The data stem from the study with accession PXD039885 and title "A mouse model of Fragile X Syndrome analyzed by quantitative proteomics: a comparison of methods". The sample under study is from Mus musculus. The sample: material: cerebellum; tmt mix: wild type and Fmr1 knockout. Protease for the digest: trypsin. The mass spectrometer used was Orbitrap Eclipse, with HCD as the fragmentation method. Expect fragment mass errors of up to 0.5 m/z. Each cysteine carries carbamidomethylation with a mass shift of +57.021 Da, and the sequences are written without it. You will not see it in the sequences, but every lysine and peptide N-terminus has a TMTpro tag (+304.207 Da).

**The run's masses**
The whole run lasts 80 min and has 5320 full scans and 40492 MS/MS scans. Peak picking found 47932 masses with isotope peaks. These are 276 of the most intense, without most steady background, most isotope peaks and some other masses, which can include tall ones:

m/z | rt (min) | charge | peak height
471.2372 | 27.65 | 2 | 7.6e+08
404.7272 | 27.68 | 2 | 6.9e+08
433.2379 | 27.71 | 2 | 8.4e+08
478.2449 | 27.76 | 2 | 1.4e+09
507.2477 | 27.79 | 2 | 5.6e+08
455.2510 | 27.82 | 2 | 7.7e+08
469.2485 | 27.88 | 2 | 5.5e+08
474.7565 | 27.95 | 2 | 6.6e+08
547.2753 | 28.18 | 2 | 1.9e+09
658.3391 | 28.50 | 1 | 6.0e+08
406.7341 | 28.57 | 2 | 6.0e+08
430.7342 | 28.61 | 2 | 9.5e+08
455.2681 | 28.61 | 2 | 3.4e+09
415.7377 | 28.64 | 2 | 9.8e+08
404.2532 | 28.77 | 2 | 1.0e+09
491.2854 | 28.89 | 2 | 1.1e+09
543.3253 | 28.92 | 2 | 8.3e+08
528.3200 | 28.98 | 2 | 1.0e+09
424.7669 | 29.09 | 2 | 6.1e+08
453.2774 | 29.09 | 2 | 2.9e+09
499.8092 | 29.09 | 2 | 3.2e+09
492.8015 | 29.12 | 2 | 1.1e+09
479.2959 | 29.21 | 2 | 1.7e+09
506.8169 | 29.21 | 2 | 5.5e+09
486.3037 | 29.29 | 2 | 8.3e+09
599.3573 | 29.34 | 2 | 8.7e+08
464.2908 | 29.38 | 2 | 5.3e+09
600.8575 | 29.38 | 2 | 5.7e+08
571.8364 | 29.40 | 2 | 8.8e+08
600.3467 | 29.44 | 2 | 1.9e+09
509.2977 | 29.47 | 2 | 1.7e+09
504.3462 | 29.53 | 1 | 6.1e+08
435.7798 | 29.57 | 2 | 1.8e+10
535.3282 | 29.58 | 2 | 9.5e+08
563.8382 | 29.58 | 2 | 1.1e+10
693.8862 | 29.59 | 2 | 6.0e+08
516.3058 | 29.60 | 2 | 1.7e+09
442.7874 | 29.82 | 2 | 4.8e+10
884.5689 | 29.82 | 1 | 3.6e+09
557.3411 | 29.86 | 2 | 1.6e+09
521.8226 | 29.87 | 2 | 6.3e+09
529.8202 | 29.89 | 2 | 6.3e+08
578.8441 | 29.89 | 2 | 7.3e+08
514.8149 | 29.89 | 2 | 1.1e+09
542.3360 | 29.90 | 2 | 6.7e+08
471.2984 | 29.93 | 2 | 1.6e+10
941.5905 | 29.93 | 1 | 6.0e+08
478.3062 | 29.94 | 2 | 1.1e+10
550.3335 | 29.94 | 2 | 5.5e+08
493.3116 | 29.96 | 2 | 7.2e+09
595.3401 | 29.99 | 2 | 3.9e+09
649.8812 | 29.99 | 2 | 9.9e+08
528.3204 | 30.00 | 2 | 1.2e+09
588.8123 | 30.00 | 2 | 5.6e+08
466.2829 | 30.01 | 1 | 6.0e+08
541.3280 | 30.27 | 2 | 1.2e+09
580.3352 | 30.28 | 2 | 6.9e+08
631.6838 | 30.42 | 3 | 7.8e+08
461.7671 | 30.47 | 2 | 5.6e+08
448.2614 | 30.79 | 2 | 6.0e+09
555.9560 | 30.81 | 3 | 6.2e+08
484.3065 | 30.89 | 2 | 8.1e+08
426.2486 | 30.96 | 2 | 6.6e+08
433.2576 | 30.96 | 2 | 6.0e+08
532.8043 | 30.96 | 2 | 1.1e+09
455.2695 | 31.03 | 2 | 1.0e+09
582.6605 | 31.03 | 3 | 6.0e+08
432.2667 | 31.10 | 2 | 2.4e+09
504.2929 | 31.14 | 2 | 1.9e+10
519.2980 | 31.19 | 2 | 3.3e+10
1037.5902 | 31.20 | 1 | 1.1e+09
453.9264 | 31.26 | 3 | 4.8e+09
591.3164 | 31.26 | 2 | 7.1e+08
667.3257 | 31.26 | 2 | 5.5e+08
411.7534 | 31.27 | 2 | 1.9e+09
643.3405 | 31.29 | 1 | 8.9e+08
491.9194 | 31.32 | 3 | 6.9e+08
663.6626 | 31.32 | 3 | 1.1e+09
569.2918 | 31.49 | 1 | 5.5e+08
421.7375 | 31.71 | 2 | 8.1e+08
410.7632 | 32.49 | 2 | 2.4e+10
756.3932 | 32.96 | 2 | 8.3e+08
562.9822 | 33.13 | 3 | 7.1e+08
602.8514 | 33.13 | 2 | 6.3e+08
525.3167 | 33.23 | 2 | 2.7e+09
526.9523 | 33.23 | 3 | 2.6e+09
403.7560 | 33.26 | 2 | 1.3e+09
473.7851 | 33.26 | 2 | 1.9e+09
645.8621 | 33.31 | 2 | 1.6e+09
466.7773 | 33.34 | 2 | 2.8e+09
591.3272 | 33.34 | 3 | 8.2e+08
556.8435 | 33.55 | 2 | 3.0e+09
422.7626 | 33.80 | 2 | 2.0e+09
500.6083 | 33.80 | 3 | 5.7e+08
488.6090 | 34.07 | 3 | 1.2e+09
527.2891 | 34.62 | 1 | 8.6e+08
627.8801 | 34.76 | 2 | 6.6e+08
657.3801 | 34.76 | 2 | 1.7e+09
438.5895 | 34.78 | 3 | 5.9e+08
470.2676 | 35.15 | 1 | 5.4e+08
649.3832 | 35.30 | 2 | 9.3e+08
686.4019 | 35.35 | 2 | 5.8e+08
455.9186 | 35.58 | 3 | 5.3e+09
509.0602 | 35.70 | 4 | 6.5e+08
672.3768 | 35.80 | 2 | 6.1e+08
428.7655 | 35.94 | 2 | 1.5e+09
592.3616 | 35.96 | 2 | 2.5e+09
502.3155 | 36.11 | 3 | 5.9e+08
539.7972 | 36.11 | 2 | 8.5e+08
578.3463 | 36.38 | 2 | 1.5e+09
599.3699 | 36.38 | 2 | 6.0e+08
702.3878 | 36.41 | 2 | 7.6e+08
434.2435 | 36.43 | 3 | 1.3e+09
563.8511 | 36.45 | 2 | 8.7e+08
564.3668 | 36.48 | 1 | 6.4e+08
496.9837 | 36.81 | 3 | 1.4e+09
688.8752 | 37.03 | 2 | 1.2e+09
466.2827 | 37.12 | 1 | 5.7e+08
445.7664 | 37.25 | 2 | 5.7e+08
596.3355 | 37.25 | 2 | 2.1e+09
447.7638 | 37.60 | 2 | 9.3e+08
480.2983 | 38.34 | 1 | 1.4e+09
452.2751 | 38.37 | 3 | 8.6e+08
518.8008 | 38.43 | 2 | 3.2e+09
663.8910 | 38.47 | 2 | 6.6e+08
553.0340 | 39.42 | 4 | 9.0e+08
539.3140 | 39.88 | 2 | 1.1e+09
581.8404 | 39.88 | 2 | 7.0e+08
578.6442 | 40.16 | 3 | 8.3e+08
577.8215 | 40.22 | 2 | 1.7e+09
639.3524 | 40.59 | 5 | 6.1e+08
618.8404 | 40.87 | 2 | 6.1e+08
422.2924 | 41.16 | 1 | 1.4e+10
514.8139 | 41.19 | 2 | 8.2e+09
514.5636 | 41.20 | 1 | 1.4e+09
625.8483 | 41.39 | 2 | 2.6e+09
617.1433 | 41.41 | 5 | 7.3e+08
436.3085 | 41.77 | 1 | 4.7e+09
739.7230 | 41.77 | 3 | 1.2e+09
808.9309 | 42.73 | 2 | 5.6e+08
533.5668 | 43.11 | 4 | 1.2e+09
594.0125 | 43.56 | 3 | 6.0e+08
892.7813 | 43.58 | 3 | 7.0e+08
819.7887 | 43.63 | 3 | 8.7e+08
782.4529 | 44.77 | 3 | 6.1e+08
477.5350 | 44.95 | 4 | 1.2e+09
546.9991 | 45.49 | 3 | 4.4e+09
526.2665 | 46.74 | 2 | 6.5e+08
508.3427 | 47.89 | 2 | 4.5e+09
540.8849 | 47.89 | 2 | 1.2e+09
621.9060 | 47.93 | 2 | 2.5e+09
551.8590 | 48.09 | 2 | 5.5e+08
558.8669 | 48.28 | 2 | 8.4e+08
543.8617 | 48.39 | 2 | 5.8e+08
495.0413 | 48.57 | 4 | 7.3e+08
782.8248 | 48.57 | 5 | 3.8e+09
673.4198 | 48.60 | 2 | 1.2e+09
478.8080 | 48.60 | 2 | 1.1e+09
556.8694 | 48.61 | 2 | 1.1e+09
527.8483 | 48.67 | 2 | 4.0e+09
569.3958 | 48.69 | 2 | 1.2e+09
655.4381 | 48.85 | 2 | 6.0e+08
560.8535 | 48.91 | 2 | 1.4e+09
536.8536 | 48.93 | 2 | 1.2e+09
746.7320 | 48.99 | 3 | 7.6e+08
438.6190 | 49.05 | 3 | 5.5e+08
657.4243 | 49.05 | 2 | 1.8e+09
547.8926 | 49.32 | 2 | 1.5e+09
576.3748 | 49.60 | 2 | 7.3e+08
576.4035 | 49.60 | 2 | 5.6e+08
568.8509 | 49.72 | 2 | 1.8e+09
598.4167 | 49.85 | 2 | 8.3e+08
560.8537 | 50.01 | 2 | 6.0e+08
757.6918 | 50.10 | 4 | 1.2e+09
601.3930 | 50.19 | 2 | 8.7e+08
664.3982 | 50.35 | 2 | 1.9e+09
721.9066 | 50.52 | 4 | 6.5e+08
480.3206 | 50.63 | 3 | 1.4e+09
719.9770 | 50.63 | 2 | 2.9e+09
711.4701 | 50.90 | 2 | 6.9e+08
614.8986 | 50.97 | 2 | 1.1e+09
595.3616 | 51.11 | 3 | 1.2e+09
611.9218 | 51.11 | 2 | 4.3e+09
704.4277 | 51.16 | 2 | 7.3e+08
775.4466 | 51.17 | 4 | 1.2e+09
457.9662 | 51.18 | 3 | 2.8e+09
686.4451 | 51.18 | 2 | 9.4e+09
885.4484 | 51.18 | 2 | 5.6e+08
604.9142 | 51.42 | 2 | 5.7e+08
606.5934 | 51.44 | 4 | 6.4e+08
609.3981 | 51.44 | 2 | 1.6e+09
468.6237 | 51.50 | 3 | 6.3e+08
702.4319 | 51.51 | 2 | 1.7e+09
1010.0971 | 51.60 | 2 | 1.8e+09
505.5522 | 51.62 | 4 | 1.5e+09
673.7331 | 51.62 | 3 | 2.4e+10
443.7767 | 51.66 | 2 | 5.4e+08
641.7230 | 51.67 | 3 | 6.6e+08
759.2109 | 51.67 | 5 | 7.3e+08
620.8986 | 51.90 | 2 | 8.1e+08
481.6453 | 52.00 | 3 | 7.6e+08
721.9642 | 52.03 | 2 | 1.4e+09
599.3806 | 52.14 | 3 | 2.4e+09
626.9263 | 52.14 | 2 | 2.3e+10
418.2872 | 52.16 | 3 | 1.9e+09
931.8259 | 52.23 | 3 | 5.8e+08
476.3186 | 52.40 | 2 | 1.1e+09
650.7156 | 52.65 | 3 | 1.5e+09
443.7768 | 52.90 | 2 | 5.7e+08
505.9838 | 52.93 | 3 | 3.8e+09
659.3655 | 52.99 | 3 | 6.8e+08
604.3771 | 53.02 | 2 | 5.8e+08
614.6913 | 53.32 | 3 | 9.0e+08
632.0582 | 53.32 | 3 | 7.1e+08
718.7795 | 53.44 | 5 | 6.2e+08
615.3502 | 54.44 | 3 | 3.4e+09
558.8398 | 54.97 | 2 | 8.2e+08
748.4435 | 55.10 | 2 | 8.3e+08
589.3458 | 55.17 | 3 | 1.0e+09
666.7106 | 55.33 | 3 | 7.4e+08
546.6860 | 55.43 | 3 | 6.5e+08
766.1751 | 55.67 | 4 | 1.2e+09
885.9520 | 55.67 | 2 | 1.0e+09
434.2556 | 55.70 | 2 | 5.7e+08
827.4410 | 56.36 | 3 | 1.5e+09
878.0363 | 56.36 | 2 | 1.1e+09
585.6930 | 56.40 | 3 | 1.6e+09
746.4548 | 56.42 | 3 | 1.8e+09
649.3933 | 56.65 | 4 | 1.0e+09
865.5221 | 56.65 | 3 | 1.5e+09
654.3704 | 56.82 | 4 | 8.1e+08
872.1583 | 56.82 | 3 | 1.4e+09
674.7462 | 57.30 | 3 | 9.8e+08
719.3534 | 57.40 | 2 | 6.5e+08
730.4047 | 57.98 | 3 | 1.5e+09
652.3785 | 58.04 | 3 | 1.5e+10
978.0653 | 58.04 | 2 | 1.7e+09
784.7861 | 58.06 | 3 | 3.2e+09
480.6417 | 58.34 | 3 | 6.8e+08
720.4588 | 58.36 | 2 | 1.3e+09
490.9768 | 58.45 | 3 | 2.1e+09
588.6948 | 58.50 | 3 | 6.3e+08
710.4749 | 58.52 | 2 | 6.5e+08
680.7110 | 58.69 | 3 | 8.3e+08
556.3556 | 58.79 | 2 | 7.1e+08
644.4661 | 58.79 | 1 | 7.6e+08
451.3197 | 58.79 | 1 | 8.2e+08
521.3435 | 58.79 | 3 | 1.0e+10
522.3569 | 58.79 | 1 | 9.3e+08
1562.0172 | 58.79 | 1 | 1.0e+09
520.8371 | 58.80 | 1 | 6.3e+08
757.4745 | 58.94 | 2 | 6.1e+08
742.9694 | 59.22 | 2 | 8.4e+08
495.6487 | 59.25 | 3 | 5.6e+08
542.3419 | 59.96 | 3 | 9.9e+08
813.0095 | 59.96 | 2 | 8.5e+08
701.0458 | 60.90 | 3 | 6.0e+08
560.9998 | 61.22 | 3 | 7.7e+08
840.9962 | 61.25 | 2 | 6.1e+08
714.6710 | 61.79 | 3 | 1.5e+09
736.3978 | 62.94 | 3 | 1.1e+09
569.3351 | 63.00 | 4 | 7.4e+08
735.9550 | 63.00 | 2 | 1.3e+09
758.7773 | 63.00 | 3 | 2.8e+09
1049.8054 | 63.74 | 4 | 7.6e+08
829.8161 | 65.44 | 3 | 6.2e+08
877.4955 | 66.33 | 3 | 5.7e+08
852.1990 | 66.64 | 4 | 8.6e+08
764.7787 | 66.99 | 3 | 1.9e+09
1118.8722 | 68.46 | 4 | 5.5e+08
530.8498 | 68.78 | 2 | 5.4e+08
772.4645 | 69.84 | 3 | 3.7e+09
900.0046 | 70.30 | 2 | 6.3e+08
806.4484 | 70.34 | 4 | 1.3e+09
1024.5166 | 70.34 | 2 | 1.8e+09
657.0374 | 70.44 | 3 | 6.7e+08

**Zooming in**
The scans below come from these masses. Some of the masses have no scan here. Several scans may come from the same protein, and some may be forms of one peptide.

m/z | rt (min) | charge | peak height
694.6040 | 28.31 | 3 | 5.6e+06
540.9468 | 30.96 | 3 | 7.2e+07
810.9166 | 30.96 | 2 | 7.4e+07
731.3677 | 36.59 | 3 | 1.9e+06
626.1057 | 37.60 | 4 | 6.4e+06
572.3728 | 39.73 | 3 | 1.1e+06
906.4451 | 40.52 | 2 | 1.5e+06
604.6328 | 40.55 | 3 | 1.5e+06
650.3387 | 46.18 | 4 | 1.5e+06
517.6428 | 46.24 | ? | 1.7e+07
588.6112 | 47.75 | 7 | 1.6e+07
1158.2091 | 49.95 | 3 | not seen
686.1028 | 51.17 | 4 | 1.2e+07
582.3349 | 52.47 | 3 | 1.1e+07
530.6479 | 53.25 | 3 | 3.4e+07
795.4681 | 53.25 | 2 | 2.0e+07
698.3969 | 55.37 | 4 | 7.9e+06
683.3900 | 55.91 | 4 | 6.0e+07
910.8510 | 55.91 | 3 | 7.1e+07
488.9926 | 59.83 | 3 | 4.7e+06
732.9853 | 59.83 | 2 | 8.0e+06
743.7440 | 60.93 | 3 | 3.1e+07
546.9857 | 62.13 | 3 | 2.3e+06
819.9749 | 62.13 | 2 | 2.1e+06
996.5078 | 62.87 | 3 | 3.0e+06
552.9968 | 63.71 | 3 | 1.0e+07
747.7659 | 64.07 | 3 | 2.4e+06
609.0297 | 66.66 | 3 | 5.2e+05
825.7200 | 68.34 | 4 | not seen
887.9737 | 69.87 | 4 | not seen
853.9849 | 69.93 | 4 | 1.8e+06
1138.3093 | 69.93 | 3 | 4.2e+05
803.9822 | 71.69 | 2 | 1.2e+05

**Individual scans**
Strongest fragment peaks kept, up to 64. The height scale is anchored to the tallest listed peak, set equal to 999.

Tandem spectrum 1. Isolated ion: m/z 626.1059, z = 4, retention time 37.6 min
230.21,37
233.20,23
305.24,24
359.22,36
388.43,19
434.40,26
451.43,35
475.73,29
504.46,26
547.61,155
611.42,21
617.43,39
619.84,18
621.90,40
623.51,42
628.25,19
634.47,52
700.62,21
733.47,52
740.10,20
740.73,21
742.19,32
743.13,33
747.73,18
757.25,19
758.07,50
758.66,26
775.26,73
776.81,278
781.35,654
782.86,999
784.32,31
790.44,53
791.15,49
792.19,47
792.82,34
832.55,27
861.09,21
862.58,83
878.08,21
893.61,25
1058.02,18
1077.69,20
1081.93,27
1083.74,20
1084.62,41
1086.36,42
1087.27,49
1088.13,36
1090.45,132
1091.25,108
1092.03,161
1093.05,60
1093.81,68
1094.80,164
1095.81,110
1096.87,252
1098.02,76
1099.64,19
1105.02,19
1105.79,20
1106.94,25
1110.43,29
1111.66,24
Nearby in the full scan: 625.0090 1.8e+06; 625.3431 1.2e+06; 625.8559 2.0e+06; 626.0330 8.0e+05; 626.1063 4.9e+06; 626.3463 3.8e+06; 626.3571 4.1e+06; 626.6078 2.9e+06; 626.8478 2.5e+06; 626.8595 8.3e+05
Proposed sequence: EAELDEKEKNLDR, 90%
From: Isoform 7 of Ankyrin-2 (Ank2, Q8C8R3-7)
Fragment assignments: 547.61 y8^3+; 878.08 y9^2+; 434.40 b1; 634.47 b3; 862.58 b5; 776.81 b8^2+ or b12^3+

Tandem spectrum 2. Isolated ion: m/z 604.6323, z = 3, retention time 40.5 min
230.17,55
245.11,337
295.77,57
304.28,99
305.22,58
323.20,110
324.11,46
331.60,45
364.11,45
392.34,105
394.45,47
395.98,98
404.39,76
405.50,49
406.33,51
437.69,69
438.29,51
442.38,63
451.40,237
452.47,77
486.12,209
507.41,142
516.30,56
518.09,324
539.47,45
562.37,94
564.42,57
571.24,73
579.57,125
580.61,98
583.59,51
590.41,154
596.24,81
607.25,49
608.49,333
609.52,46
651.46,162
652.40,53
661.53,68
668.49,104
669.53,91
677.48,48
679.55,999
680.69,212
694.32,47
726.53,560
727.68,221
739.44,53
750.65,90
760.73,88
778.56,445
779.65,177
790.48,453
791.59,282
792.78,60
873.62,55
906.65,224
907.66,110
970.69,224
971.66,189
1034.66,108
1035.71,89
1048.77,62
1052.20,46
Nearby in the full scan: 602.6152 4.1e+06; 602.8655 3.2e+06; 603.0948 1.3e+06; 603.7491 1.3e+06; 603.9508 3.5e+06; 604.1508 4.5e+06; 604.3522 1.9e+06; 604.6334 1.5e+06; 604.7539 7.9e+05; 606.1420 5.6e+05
Proposed sequence: SDTAVPM[Oxidation]PLM[Oxidation]EER, 95%
From: Queuosine 5'-phosphate N-glycosylase/hydrolase (QNG1, G3X8U3)
Fragment assignments: 304.28 y2; 790.48 y6; 395.98 y6^2+; 1034.66 y8; 518.09 y8^2+; 392.34 b1; 507.41 b2; 608.49 b3; 679.55 b4; 778.56 b5; 438.29 b6^2+; 562.37 y4-H2O; 590.41 b3-H2O; 661.53 b4-H2O; 651.46 a4; 609.52 b3 isotope; 680.69 b4 isotope; 779.65 b5 isotope; 791.59 y6 isotope; 1035.71 y8 isotope

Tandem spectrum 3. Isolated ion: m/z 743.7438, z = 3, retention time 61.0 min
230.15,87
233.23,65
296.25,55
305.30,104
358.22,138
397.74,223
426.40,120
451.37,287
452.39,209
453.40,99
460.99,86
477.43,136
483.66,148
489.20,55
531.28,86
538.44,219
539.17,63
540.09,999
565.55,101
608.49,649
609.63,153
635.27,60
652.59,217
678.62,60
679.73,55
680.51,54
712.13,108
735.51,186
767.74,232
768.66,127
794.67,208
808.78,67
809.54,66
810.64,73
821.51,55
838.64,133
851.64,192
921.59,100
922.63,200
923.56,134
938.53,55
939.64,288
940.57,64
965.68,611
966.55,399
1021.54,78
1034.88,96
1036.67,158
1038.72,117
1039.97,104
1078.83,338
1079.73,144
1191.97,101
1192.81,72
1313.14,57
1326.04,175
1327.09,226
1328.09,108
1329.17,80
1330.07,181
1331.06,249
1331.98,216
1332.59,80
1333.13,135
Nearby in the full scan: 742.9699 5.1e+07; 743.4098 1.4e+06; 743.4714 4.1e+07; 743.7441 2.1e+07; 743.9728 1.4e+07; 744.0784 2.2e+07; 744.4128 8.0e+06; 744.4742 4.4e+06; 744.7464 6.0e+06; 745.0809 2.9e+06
Proposed sequence: TAMWGNLLVTADNSK, 99%
From: Sodium-driven chloride bicarbonate exchanger (Slc4a10, Q5DTL9)
Fragment assignments: 451.37 y1; 538.44 y2; 652.59 y3; 767.74 y4; 838.64 y5; 939.64 y6; 1038.72 y7; 477.43 b2; 608.49 b3; 794.67 b4; 851.64 b5; 965.68 b6; 483.66 b6^2+; 1078.83 b7; 540.09 b7^2+; 1191.97 b8; 821.51 y5-NH3; 921.59 y6-H2O; 922.63 y6-NH3; 609.63 b3 isotope; 768.66 y4 isotope; 923.56 y6-NH3 isotope; 940.57 y6 isotope; 966.55 b6 isotope; 1079.73 b7 isotope; 1192.81 b8 isotope

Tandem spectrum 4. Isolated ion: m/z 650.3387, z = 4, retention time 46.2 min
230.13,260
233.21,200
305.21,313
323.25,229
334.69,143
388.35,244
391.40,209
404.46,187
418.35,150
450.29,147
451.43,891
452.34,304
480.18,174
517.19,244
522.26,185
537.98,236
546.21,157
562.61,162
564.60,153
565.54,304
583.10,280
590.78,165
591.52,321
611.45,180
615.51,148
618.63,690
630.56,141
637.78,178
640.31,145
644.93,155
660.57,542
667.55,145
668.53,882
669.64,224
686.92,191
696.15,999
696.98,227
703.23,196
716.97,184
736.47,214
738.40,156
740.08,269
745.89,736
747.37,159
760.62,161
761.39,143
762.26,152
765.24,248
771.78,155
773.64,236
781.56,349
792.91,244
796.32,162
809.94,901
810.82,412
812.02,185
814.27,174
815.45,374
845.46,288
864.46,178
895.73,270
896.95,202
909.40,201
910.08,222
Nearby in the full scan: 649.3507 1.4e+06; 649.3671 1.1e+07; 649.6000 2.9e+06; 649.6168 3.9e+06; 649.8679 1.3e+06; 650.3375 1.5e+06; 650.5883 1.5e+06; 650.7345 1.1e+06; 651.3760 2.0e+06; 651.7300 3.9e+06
Proposed sequence: EGAREEDLDAVEAQIGCK, 99%
From: F-box only protein 3 (Fbxo3, Q9DC63)
Fragment assignments: 451.43 y1; 611.45 y2; 668.53 y3; 781.56 y4; 660.57 b9^2+; 696.15 b10^2+; 809.94 b12^2+; 845.46 b13^2+; 909.40 y5 or b14^2+; 452.34 y1 isotope; 669.64 y3 isotope

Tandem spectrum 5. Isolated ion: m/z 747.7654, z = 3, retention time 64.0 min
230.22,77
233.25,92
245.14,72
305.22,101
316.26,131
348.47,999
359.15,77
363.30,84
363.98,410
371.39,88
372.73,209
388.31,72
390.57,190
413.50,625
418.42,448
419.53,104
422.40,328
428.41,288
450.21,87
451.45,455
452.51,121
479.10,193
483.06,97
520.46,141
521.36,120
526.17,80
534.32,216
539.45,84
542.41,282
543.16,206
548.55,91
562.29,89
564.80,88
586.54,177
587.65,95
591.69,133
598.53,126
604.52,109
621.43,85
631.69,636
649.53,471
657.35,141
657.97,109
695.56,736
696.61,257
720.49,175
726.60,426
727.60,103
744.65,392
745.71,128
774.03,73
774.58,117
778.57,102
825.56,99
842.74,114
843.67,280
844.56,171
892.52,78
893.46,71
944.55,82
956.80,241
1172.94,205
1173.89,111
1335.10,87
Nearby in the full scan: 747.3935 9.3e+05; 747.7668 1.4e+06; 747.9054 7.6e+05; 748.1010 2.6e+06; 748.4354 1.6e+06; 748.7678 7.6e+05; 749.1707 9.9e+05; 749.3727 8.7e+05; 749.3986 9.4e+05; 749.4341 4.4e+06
Proposed sequence: LPAASVLTDINFPM[Oxidation]K, 99%
From: Adhesion G protein-coupled receptor B3 (Adgrb3, Q80ZF8)
Fragment assignments: 451.45 y1; 598.53 y2; 695.56 y3; 348.47 y3^2+; 842.74 y4; 418.42 b1; 586.54 b3; 744.65 b5; 843.67 b6; 1172.94 b9; 774.03 b12^2+; 726.60 b5-H2O; 520.46 b8-H2O^2+; 479.10 b7^2+ or y5^2+; 825.56 y4-NH3 or b6-H2O; 956.80 b7 or y5; 419.53 b1 isotope; 452.51 y1 isotope; 696.61 y3 isotope; 727.60 b5-H2O isotope; 745.71 b5 isotope; 844.56 b6 isotope; 1173.89 b9 isotope

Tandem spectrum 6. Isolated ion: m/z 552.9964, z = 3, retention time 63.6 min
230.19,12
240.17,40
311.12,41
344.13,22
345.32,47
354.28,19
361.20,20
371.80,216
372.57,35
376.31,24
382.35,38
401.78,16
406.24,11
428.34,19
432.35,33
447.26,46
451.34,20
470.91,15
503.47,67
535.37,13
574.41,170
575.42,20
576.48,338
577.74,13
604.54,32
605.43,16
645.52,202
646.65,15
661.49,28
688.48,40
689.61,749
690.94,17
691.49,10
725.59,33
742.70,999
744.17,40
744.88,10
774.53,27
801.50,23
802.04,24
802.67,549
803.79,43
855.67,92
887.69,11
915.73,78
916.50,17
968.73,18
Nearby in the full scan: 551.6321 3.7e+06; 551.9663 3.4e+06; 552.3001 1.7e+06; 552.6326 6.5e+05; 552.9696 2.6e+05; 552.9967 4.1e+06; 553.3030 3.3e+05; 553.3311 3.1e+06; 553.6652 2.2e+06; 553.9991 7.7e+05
Proposed sequence: AAELLLPAAAAWR, 99%
From: Queuosine 5'-phosphate N-glycosylase/hydrolase (QNG1, G3X8U3)
Fragment assignments: 361.20 y2; 432.35 y3; 503.47 y4; 574.41 y5; 645.52 y6; 371.80 y7^2+; 855.67 y8; 968.73 y9; 376.31 b1; 576.48 b3; 689.61 b4; 802.67 b5; 915.73 b6; 604.54 b10-H2O^2+; 575.42 y5 isotope; 646.65 y6 isotope; 803.79 b5 isotope

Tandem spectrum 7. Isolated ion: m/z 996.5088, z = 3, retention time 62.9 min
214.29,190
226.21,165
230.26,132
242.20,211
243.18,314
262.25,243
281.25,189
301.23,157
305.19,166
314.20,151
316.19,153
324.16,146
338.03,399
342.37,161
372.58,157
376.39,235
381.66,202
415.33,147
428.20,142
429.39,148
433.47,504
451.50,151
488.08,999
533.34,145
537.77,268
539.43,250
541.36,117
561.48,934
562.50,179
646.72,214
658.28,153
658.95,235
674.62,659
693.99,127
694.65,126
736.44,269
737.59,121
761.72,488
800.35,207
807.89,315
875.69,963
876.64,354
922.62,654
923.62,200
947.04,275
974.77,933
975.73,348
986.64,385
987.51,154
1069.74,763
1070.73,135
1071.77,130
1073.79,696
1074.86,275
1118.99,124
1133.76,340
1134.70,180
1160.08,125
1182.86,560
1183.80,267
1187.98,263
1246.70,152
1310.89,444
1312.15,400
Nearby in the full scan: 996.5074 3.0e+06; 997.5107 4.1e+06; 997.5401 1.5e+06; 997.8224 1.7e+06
Proposed sequence: QQISNVVNQANLQLFWNM[Oxidation]YNSR, 99%
From: Protein NDRG4 (Ndrg4, Q8BTG7)
Fragment assignments: 262.25 y2; 376.39 y3; 539.43 y4; 986.64 y7; 1133.76 y8; 1246.70 y9; 433.47 b1; 561.48 b2; 674.62 b3; 338.03 b3^2+; 761.72 b4; 875.69 b5; 974.77 b6; 488.08 b6^2+; 1073.79 b7; 1187.98 b8; 807.89 b12^2+; 562.50 b2 isotope; 876.64 b5 isotope; 975.73 b6 isotope; 987.51 y7 isotope; 1074.86 b7 isotope; 1134.70 y8 isotope

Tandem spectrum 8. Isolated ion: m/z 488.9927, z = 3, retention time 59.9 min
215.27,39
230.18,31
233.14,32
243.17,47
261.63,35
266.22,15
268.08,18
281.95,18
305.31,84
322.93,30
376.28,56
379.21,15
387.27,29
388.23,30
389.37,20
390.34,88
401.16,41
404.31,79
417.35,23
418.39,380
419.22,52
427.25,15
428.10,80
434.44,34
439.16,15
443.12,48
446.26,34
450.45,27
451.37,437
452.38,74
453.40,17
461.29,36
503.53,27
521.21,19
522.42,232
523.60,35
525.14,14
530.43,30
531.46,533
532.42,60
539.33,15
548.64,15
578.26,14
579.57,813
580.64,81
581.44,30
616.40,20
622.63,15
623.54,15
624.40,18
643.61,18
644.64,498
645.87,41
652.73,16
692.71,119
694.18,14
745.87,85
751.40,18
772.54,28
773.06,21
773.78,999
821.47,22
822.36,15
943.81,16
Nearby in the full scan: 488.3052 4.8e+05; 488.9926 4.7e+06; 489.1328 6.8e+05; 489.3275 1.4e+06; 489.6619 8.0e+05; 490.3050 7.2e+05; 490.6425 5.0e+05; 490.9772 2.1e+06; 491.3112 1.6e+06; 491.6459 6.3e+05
Proposed sequence: ILLEIGAK, 99%
From: 1-phosphatidylinositol 4,5-bisphosphate phosphodiesterase beta-3 (Plcb3, P51432)
Fragment assignments: 451.37 y1; 522.42 y2; 579.57 y3; 692.71 y4; 418.39 b1; 531.46 b2; 644.64 b3; 773.78 b4; 434.44 y1-NH3; 390.34 a1; 503.53 a2; 419.22 b1 isotope; 452.38 y1 isotope; 523.60 y2 isotope; 532.42 b2 isotope; 580.64 y3 isotope

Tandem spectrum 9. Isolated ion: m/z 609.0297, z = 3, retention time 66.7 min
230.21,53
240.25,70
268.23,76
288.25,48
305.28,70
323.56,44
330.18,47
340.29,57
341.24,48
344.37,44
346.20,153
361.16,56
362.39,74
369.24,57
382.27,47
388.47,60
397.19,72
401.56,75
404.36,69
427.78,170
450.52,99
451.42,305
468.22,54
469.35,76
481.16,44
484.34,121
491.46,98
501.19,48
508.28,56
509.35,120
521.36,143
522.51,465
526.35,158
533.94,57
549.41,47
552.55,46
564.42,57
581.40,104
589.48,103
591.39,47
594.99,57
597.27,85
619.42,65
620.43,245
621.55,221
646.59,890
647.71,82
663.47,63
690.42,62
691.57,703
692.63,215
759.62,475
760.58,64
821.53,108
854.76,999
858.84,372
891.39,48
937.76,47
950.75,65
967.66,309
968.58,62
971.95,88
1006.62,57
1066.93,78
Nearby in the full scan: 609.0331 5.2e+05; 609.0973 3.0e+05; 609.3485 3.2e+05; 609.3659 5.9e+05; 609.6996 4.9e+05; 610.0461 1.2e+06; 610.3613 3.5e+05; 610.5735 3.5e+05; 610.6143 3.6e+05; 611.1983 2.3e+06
Proposed sequence: VSEAYLVLGSTILR, 99%
From: DnaJ homolog subfamily C member 30, mitochondrial (Dnajc30, P59041)
Fragment assignments: 288.25 y2; 401.56 y3; 589.48 y5; 646.59 y6; 759.62 y7; 858.84 y8; 404.36 b1; 491.46 b2; 620.43 b3; 691.57 b4; 854.76 b5; 967.66 b6; 533.94 b7^2+; 581.40 b8-H2O^2+; 484.34 b6^2+ or y4-H2O; 647.71 y6 isotope; 692.63 b4 isotope; 968.58 b6 isotope

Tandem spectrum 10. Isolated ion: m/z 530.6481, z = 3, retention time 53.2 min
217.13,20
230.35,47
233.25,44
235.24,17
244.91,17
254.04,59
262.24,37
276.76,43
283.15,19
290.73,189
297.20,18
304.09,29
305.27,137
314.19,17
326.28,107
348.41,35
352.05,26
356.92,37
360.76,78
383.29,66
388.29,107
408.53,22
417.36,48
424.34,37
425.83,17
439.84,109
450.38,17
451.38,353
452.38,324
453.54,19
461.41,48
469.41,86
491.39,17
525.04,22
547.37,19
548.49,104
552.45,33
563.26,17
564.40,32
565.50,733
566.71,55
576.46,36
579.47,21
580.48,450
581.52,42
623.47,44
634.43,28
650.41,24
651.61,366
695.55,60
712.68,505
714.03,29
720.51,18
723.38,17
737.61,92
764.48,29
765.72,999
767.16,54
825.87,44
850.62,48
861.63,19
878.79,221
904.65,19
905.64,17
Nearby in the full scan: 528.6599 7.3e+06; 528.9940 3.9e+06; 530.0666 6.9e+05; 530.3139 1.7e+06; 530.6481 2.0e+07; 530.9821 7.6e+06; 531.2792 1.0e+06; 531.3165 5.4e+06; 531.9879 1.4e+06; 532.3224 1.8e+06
Proposed sequence: FQANIFNK, 99%
From: Myosin phosphatase Rho-interacting protein (Mprip, Q5SWZ5)
Fragment assignments: 451.38 y1; 565.50 y2; 712.68 y3; 825.87 y4; 580.48 b2; 651.61 b3; 326.28 b3^2+; 765.72 b4; 878.79 b5; 439.84 b5^2+; 548.49 y2-NH3; 695.55 y3-NH3; 552.45 a2; 623.47 a3; 737.61 a4; 581.52 b2 isotope

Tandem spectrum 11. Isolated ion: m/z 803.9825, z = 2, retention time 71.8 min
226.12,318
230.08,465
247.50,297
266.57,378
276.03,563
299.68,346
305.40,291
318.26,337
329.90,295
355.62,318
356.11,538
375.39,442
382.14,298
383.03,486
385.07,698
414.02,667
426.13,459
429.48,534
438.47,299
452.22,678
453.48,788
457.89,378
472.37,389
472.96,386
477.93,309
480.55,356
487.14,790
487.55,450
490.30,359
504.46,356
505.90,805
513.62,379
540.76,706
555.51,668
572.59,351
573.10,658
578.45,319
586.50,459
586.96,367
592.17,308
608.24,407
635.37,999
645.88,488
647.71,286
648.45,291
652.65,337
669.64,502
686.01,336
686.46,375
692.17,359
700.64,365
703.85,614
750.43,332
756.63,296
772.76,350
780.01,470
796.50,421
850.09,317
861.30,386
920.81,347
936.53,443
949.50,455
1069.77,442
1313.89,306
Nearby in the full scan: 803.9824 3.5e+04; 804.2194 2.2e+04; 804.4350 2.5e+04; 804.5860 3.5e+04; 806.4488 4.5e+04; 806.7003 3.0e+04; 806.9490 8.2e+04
Proposed sequence: unknown

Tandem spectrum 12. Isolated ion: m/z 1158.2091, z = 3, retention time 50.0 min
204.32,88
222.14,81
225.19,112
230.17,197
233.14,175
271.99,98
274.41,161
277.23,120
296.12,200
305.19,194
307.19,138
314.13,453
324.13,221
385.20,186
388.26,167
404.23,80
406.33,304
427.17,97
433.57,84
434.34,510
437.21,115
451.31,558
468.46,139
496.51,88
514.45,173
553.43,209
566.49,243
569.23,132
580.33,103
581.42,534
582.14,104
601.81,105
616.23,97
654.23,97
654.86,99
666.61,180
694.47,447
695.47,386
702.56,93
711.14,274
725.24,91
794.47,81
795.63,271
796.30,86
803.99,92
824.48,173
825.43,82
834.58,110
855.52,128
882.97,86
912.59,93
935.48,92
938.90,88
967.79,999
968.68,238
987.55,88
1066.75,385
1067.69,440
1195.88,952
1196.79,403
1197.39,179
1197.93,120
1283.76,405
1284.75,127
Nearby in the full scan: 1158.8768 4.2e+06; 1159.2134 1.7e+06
Proposed sequence: EFITGDVEPTDAESAWHSENEEEDK, 99%
From: Nucleosome assembly protein 1-like 4 (Nap1l4, Q78ZA7)
Fragment assignments: 451.31 y1; 566.49 y2; 824.48 y4; 1067.69 y6; 1283.76 y8; 711.14 y9^2+; 803.99 y10^2+; 882.97 y12^2+; 434.34 b1; 581.42 b2; 795.63 b4; 967.79 b6; 1066.75 b7; 1195.88 b8; 834.58 b5-H2O; 406.33 a1; 553.43 a2; 666.61 a3; 694.47 b3 or y15^3+; 825.43 y4 isotope; 968.68 b6 isotope; 1284.75 y8 isotope

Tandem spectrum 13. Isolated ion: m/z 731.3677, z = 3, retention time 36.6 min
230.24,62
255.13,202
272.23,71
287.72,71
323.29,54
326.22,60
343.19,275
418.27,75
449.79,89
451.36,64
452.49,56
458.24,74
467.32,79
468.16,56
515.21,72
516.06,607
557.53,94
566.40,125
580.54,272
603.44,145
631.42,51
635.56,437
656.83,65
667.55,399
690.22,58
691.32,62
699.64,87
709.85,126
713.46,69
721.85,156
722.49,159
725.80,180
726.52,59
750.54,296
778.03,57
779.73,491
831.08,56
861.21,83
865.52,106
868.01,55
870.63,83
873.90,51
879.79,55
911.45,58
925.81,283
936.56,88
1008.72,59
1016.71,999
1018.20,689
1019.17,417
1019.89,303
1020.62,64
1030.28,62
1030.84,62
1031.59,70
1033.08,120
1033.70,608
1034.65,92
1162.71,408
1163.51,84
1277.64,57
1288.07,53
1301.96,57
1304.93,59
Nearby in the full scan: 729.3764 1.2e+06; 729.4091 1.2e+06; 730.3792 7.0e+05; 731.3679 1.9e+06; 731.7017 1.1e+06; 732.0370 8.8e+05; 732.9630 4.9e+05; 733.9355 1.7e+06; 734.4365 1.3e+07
Proposed sequence: LRVNQDEPADDYEAPR, 99%
From: Rho guanine nucleotide exchange factor 4 (Arhgef4, Q7TNR9)
Fragment assignments: 272.23 y2; 343.19 y3; 635.56 y5; 750.54 y6; 865.52 y7; 936.56 y8; 1033.70 y9; 1162.71 y10; 1277.64 y11; 1030.84 b6; 516.06 b6^2+; 580.54 b7^2+; 721.85 b10^2+; 779.73 b11^2+; 861.21 b12^2+; 925.81 b13^2+; 557.53 b2-NH3; 725.80 parent-H2O^3+; 1034.65 y9 isotope

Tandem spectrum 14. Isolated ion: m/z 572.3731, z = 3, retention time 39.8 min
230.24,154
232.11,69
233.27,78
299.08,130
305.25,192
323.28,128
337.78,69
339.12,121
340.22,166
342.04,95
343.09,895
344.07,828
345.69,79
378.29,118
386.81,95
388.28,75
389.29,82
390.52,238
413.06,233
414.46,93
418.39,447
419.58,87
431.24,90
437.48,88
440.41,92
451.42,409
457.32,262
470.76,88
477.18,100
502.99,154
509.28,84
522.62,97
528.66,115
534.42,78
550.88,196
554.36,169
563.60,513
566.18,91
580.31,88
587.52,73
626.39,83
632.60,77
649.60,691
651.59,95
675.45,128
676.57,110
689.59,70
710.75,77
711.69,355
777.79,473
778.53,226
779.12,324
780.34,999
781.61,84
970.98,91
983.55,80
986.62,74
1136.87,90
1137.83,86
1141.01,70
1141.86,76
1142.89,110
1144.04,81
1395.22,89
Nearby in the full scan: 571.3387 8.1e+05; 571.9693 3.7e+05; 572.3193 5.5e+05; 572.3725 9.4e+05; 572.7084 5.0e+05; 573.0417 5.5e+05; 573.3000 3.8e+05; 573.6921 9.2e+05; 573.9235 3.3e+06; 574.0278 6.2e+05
Proposed sequence: unidentified

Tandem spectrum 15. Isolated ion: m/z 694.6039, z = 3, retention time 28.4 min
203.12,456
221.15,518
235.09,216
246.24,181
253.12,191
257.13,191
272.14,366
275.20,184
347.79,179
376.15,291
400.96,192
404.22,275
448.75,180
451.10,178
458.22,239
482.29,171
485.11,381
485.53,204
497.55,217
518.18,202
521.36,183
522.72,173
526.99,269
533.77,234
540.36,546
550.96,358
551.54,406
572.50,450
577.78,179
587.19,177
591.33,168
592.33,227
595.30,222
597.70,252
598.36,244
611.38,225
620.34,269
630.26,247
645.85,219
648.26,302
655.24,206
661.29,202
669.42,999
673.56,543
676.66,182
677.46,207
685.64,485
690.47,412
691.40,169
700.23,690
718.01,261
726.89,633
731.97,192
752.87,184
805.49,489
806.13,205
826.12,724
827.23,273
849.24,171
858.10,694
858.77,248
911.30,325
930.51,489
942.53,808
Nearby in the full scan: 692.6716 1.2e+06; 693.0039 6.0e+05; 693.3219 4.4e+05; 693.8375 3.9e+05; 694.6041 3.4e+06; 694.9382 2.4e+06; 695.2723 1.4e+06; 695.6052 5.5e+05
Proposed sequence: VNGDDHHEEDM[Oxidation]DM[Oxidation]SD, 99%
From: Serine and arginine-rich splicing factor 11 (Srsf11, E9Q6E5)
Fragment assignments: 221.15 y2; 630.26 y5; 690.47 b4; 805.49 b5; 942.53 b6; 540.36 b7^2+; 669.42 b9^2+; 726.89 b10^2+; 485.11 b10^3+; 858.10 b12^2+; 572.50 b12^3+; 718.01 b10-H2O^2+; 691.40 b4 isotope

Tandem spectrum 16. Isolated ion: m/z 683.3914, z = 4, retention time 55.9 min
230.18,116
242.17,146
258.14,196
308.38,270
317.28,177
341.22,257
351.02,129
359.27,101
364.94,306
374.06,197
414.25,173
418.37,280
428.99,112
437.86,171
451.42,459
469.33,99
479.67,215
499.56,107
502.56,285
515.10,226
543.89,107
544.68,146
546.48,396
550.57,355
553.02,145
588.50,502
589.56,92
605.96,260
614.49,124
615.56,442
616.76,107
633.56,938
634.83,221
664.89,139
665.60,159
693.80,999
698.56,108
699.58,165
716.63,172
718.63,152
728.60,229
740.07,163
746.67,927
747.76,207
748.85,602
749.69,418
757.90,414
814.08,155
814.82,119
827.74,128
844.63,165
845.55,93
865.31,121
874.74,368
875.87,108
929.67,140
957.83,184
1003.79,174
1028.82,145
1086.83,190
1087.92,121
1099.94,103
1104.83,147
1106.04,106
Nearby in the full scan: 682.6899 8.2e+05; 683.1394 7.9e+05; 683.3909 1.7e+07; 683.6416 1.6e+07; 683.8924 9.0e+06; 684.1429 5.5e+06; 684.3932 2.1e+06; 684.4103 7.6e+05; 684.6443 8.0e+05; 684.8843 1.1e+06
Proposed sequence: LQSIQETLQGTQAALQQHK, 99%
From: Myosin phosphatase Rho-interacting protein (Mprip, Q5SWZ5)
Fragment assignments: 451.42 y1; 588.50 y2; 716.63 y3; 844.63 y4; 957.83 y5; 1028.82 y6; 515.10 y6^2+; 550.57 y7^2+; 693.80 y10^2+; 757.90 y11^2+; 814.08 y12^2+; 418.37 b1; 546.48 b2; 633.56 b3; 746.67 b4; 874.74 b5; 1003.79 b6; 1104.83 b7; 698.56 y3-H2O; 615.56 b3-H2O; 728.60 b4-H2O; 718.63 a4; 589.56 y2 isotope; 616.76 b3-H2O isotope; 747.76 b4 isotope; 845.55 y4 isotope; 875.87 b5 isotope

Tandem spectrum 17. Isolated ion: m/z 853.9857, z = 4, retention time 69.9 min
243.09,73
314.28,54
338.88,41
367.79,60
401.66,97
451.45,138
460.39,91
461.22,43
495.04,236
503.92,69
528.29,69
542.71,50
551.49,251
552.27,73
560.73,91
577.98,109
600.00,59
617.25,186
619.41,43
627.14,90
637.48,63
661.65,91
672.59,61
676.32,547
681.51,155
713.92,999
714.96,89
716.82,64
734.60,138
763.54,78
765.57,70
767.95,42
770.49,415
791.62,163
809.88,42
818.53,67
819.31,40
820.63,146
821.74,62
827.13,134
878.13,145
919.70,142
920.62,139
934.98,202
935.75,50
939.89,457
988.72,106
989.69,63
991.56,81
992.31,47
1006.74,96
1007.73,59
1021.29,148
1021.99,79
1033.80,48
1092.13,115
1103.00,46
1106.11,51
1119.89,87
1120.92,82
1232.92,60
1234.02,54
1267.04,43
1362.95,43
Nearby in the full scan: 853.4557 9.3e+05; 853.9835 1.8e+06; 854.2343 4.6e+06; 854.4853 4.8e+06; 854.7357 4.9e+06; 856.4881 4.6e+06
Proposed sequence: EGNASGVSLLEALDTILPPTRPTDKPL, 90%
From: Elongation factor 1-alpha 2 (Eef1a2, P62631)
Fragment assignments: 661.65 y3; 713.92 y10^2+; 934.98 y14^2+; 991.56 y15^2+; 763.54 b5; 820.63 b6; 919.70 b7; 460.39 b7^2+; 1006.74 b8; 1119.89 b9; 560.73 b9^2+; 1232.92 b10; 681.51 b11^2+; 988.72 b8-H2O; 821.74 b6 isotope; 1007.73 b8 isotope; 1234.02 b10 isotope

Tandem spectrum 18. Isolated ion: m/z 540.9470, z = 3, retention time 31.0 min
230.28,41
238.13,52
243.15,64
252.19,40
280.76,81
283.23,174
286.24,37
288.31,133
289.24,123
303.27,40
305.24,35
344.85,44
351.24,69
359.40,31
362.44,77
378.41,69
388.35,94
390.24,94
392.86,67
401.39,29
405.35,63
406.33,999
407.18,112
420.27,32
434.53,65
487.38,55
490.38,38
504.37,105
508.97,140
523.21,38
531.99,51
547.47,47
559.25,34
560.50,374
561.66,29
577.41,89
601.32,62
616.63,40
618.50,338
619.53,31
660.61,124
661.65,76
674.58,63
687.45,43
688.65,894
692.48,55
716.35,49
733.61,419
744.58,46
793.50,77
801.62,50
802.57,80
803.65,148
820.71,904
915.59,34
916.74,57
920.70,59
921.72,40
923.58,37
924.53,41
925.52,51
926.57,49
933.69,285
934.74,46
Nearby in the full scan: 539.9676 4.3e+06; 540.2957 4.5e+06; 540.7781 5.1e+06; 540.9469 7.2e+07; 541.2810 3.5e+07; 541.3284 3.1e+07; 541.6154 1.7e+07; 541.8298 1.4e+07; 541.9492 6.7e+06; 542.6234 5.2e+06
Proposed sequence: TPGQLSDNNSRQ, 99%
From: Vacuolar protein sorting-associated protein 26B (Vps26b, Q8C0E2)
Fragment assignments: 303.27 y2; 390.24 y3; 504.37 y4; 618.50 y5; 733.61 y6; 820.71 y7; 933.69 y8; 406.33 b1; 560.50 b3; 688.65 b4; 801.62 b5; 802.57 y7-H2O; 378.41 a1; 407.18 b1 isotope; 561.66 b3 isotope; 619.53 y5 isotope; 934.74 y8 isotope

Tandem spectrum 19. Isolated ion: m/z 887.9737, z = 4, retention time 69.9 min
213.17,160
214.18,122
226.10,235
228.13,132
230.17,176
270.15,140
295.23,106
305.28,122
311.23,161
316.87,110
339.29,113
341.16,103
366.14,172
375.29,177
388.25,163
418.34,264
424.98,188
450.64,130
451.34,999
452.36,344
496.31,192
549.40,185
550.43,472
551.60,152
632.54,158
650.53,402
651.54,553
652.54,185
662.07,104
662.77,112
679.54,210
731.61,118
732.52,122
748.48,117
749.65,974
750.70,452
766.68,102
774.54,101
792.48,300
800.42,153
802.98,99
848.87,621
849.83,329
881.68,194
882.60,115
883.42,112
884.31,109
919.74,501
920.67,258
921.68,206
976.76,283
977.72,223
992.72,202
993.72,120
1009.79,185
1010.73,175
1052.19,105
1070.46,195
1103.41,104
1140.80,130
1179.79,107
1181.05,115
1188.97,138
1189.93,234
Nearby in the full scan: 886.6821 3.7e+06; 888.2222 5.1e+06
Proposed sequence: LMTVVAGPDPVNTTFLNFM[Oxidation]AVQDDTVK selected as M+1, 98%
From: 1-phosphatidylinositol 4,5-bisphosphate phosphodiesterase beta-3 (Plcb3, P51432)
Fragment assignments: 451.34 y1; 550.43 y2; 651.54 y3; 766.68 y4; 881.68 y5; 1009.79 y6; 1179.79 y8; 1181.05 y18^2+; 418.34 b1; 549.40 b2; 650.53 b3; 749.65 b4; 848.87 b5; 919.74 b6; 976.76 b7; 1188.97 b9; 800.42 b13^2+; 748.48 y4-H2O; 992.72 y6-NH3; 632.54 b3-H2O; 731.61 b4-H2O; 452.36 y1 isotope; 551.60 y2 isotope; 652.54 y3 isotope; 750.70 b4 isotope; 849.83 b5 isotope; 882.60 y5 isotope; 920.67 b6 isotope; 977.72 b7 isotope; 993.72 y6-NH3 isotope

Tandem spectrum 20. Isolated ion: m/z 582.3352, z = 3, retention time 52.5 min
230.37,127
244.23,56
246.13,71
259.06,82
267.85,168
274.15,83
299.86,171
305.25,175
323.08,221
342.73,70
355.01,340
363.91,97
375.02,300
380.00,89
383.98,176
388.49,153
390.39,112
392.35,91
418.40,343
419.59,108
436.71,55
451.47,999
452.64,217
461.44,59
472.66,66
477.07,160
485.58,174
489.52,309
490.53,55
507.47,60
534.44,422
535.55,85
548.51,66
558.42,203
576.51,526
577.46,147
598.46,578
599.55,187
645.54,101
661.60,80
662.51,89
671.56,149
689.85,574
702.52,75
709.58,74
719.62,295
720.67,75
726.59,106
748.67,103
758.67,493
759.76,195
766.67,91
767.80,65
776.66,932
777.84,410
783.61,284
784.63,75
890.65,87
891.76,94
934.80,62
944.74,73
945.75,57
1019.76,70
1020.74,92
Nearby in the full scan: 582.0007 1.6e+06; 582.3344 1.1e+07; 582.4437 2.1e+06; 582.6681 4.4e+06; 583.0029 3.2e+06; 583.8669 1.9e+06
Proposed sequence: IASLSWGQM[Oxidation]K, 99%
From: Mth938 domain-containing protein (Aamdc, Q8R0P4)
Fragment assignments: 451.47 y1; 598.46 y2; 299.86 y2^2+; 726.59 y3; 363.91 y3^2+; 783.61 y4; 392.35 y4^2+; 485.58 y5^2+; 418.40 b1; 489.52 b2; 776.66 b5; 1019.76 b7; 709.58 y3-NH3; 558.42 b3-H2O; 671.56 b4-H2O; 380.00 b5-H2O^2+; 944.74 b6-H2O; 390.39 a1; 461.44 a2; 548.51 a3; 661.60 a4; 419.59 b1 isotope; 452.64 y1 isotope; 490.53 b2 isotope; 599.55 y2 isotope; 777.84 b5 isotope; 784.63 y4 isotope

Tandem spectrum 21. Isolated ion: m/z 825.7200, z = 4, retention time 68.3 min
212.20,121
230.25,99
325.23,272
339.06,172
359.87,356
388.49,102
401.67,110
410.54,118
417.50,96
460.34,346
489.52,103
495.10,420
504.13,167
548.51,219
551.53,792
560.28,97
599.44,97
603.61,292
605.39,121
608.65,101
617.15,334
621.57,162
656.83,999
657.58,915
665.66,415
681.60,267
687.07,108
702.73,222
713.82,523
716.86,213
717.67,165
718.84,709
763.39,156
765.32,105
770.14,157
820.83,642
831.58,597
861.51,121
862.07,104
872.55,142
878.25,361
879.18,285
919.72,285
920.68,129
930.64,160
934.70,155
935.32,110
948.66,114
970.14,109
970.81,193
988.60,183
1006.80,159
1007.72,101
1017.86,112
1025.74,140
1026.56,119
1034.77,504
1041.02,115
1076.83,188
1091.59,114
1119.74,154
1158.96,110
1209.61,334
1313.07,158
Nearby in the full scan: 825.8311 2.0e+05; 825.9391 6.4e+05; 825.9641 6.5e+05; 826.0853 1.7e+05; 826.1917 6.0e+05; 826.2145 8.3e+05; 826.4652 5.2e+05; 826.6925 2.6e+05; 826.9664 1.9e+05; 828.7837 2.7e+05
Against scan 17, the neutral mass is about 113.06 Da lighter. The peaks in common include that scan's b5, b7, b8 and b9. Shifted by that mass, divided by the ion's charge: that scan's y3 to 548.51 (y2 here), y14^2+ to 878.25 (y13^2+ here), y15^2+ to 934.70 (y14^2+ here).
Proposed sequence: EGNASGVSLLEALDTILPPTRPTDKP, 90%
From: Elongation factor 1-alpha 2 (Eef1a2, P62631)
Fragment assignments: 548.51 y2; 861.51 y5; 1017.86 y6; 608.65 y8^2+; 713.82 y10^2+; 770.14 y11^2+; 878.25 y13^2+; 934.70 y14^2+; 970.14 y15^2+; 1034.77 y16^2+; 605.39 b3; 763.39 b5; 919.72 b7; 1006.80 b8; 1119.74 b9; 617.15 b10^2+; 988.60 b8-H2O; 820.83 y12^2+ or b6; 1091.59 y17^2+ or b19^2+; 1313.07 y9 or y22^2+; 920.68 b7 isotope; 1007.72 b8 isotope

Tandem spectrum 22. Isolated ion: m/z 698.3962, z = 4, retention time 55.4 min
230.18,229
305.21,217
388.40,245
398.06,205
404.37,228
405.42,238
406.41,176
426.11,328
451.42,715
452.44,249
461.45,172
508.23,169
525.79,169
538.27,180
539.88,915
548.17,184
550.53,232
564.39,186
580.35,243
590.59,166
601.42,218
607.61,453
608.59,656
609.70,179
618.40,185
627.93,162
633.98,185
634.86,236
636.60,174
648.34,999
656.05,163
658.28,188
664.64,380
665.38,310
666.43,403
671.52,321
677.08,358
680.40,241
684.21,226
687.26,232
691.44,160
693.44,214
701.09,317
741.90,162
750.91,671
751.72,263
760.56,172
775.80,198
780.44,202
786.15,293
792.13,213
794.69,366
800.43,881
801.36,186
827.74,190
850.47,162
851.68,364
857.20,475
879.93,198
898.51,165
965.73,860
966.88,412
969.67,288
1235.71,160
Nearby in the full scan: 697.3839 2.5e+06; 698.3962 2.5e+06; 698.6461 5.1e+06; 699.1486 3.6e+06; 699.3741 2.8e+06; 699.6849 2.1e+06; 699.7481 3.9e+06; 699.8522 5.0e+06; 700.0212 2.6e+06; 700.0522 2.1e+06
Compared with scan 3, this peptide measures about 561.35 Da heavier. The peaks in common include that scan's b3, b4, b5, b6 and y1.
Proposed sequence: TAMWGNLLVTADNSKEK, 99%
From: Sodium-driven chloride bicarbonate exchanger (Slc4a10, Q5DTL9)
Fragment assignments: 451.42 y1; 550.53 y4^2+; 607.61 y5^2+; 665.38 y6^2+; 750.91 y8^2+; 800.43 y9^2+; 857.20 y10^2+; 608.59 b3; 794.69 b4; 851.68 b5; 965.73 b6; 590.59 b3-H2O; 452.44 y1 isotope; 609.70 b3 isotope; 966.88 b6 isotope

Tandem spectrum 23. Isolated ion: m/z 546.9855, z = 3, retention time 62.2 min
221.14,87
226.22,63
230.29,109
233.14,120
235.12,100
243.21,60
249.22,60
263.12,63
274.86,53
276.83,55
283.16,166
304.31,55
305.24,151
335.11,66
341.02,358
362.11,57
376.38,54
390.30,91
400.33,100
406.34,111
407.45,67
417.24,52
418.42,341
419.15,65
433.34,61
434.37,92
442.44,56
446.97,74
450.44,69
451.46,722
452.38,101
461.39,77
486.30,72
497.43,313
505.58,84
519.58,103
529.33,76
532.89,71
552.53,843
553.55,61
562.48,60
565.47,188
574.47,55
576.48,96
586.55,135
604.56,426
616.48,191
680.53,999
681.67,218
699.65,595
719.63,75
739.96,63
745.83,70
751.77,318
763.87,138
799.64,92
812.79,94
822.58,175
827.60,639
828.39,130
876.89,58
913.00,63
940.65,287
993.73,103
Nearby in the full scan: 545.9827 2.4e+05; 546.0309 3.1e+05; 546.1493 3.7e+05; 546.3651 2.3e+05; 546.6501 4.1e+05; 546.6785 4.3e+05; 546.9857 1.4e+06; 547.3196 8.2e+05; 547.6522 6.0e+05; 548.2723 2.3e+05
Proposed sequence: LM[Oxidation]DFLFTK, 99%
From: Sodium-driven chloride bicarbonate exchanger (Slc4a10, Q5DTL9)
Fragment assignments: 451.46 y1; 552.53 y2; 276.83 y2^2+; 699.65 y3; 812.79 y4; 418.42 b1; 565.47 b2; 680.53 b3; 341.02 b3^2+; 827.60 b4; 940.65 b5; 434.37 y1-NH3; 452.38 y1 isotope; 553.55 y2 isotope; 681.67 b3 isotope

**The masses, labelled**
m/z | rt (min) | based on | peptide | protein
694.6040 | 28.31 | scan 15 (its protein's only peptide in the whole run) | VNGDDHHEEDM[Oxidation]DM[Oxidation]SD | Srsf11 (rests on one peptide)
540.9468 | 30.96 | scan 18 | TPGQLSDNNSRQ | Vps26b
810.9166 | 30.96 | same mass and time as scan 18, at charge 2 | TPGQLSDNNSRQ | Vps26b
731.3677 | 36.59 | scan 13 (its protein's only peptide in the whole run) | LRVNQDEPADDYEAPR | Arhgef4 (rests on one peptide)
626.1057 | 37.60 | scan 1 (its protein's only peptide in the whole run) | EAELDEKEKNLDR | Ank2 (rests on one peptide)
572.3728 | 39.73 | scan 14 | unknown | -
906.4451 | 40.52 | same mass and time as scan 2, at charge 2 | SDTAVPM[Oxidation]PLM[Oxidation]EER | QNG1
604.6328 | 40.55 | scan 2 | SDTAVPM[Oxidation]PLM[Oxidation]EER | QNG1
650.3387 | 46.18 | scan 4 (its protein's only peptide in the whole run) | EGAREEDLDAVEAQIGCK | Fbxo3 (rests on one peptide)
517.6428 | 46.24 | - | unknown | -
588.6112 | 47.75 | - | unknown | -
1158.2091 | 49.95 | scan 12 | EFITGDVEPTDAESAWHSENEEEDK | Nap1l4
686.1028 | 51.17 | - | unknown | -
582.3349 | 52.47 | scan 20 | IASLSWGQM[Oxidation]K | Aamdc
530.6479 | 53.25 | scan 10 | FQANIFNK | Mprip
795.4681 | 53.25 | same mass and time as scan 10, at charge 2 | FQANIFNK | Mprip
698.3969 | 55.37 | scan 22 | TAMWGNLLVTADNSKEK | Slc4a10
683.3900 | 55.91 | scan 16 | LQSIQETLQGTQAALQQHK | Mprip
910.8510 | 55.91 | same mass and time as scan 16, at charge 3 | LQSIQETLQGTQAALQQHK | Mprip
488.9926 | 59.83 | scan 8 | ILLEIGAK | Plcb3
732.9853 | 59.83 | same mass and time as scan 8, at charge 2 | ILLEIGAK | Plcb3
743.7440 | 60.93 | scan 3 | TAMWGNLLVTADNSK | Slc4a10
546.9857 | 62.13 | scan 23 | LM[Oxidation]DFLFTK | Slc4a10
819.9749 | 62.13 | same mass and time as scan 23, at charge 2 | LM[Oxidation]DFLFTK | Slc4a10
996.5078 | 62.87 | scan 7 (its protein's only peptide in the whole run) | QQISNVVNQANLQLFWNM[Oxidation]YNSR | Ndrg4 (rests on one peptide)
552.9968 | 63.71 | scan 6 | AAELLLPAAAAWR | QNG1
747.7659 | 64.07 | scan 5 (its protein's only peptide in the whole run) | LPAASVLTDINFPM[Oxidation]K | Adgrb3 (rests on one peptide)
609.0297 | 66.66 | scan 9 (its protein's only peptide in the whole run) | VSEAYLVLGSTILR | Dnajc30 (rests on one peptide)
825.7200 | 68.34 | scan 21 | EGNASGVSLLEALDTILPPTRPTDKP | Eef1a2
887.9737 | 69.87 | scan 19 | LMTVVAGPDPVNTTFLNFM[Oxidation]AVQDDTVK selected as M+1 | Plcb3
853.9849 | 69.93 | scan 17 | EGNASGVSLLEALDTILPPTRPTDKPL | Eef1a2
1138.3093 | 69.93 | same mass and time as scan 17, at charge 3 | EGNASGVSLLEALDTILPPTRPTDKPL | Eef1a2
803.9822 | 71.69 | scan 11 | unknown | -

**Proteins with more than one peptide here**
- Scans 2 and 6: 2 peptides of Queuosine 5'-phosphate N-glycosylase/hydrolase (QNG1, G3X8U3). These scans cover residues 31-43 and 134-146 of its 338 residues.
- Scans 3, 22 and 23: 3 peptides of Sodium-driven chloride bicarbonate exchanger (Slc4a10, Q5DTL9). These scans cover residues 1022-1029 and 1091-1107 of its 1118 residues.
- Scans 8 and 19: 2 peptides of 1-phosphatidylinositol 4,5-bisphosphate phosphodiesterase beta-3 (Plcb3, P51432). These scans cover residues 103-129 and 229-236 of its 1234 residues.
- Scans 10 and 16: 2 peptides of Myosin phosphatase Rho-interacting protein (Mprip, Q5SWZ5). These scans cover residues 12-19 and 1529-1547 of its 2269 residues.
- Scans 17 and 21: 2 peptides of Elongation factor 1-alpha 2 (Eef1a2, P62631). These scans cover residues 220-246 of its 463 residues.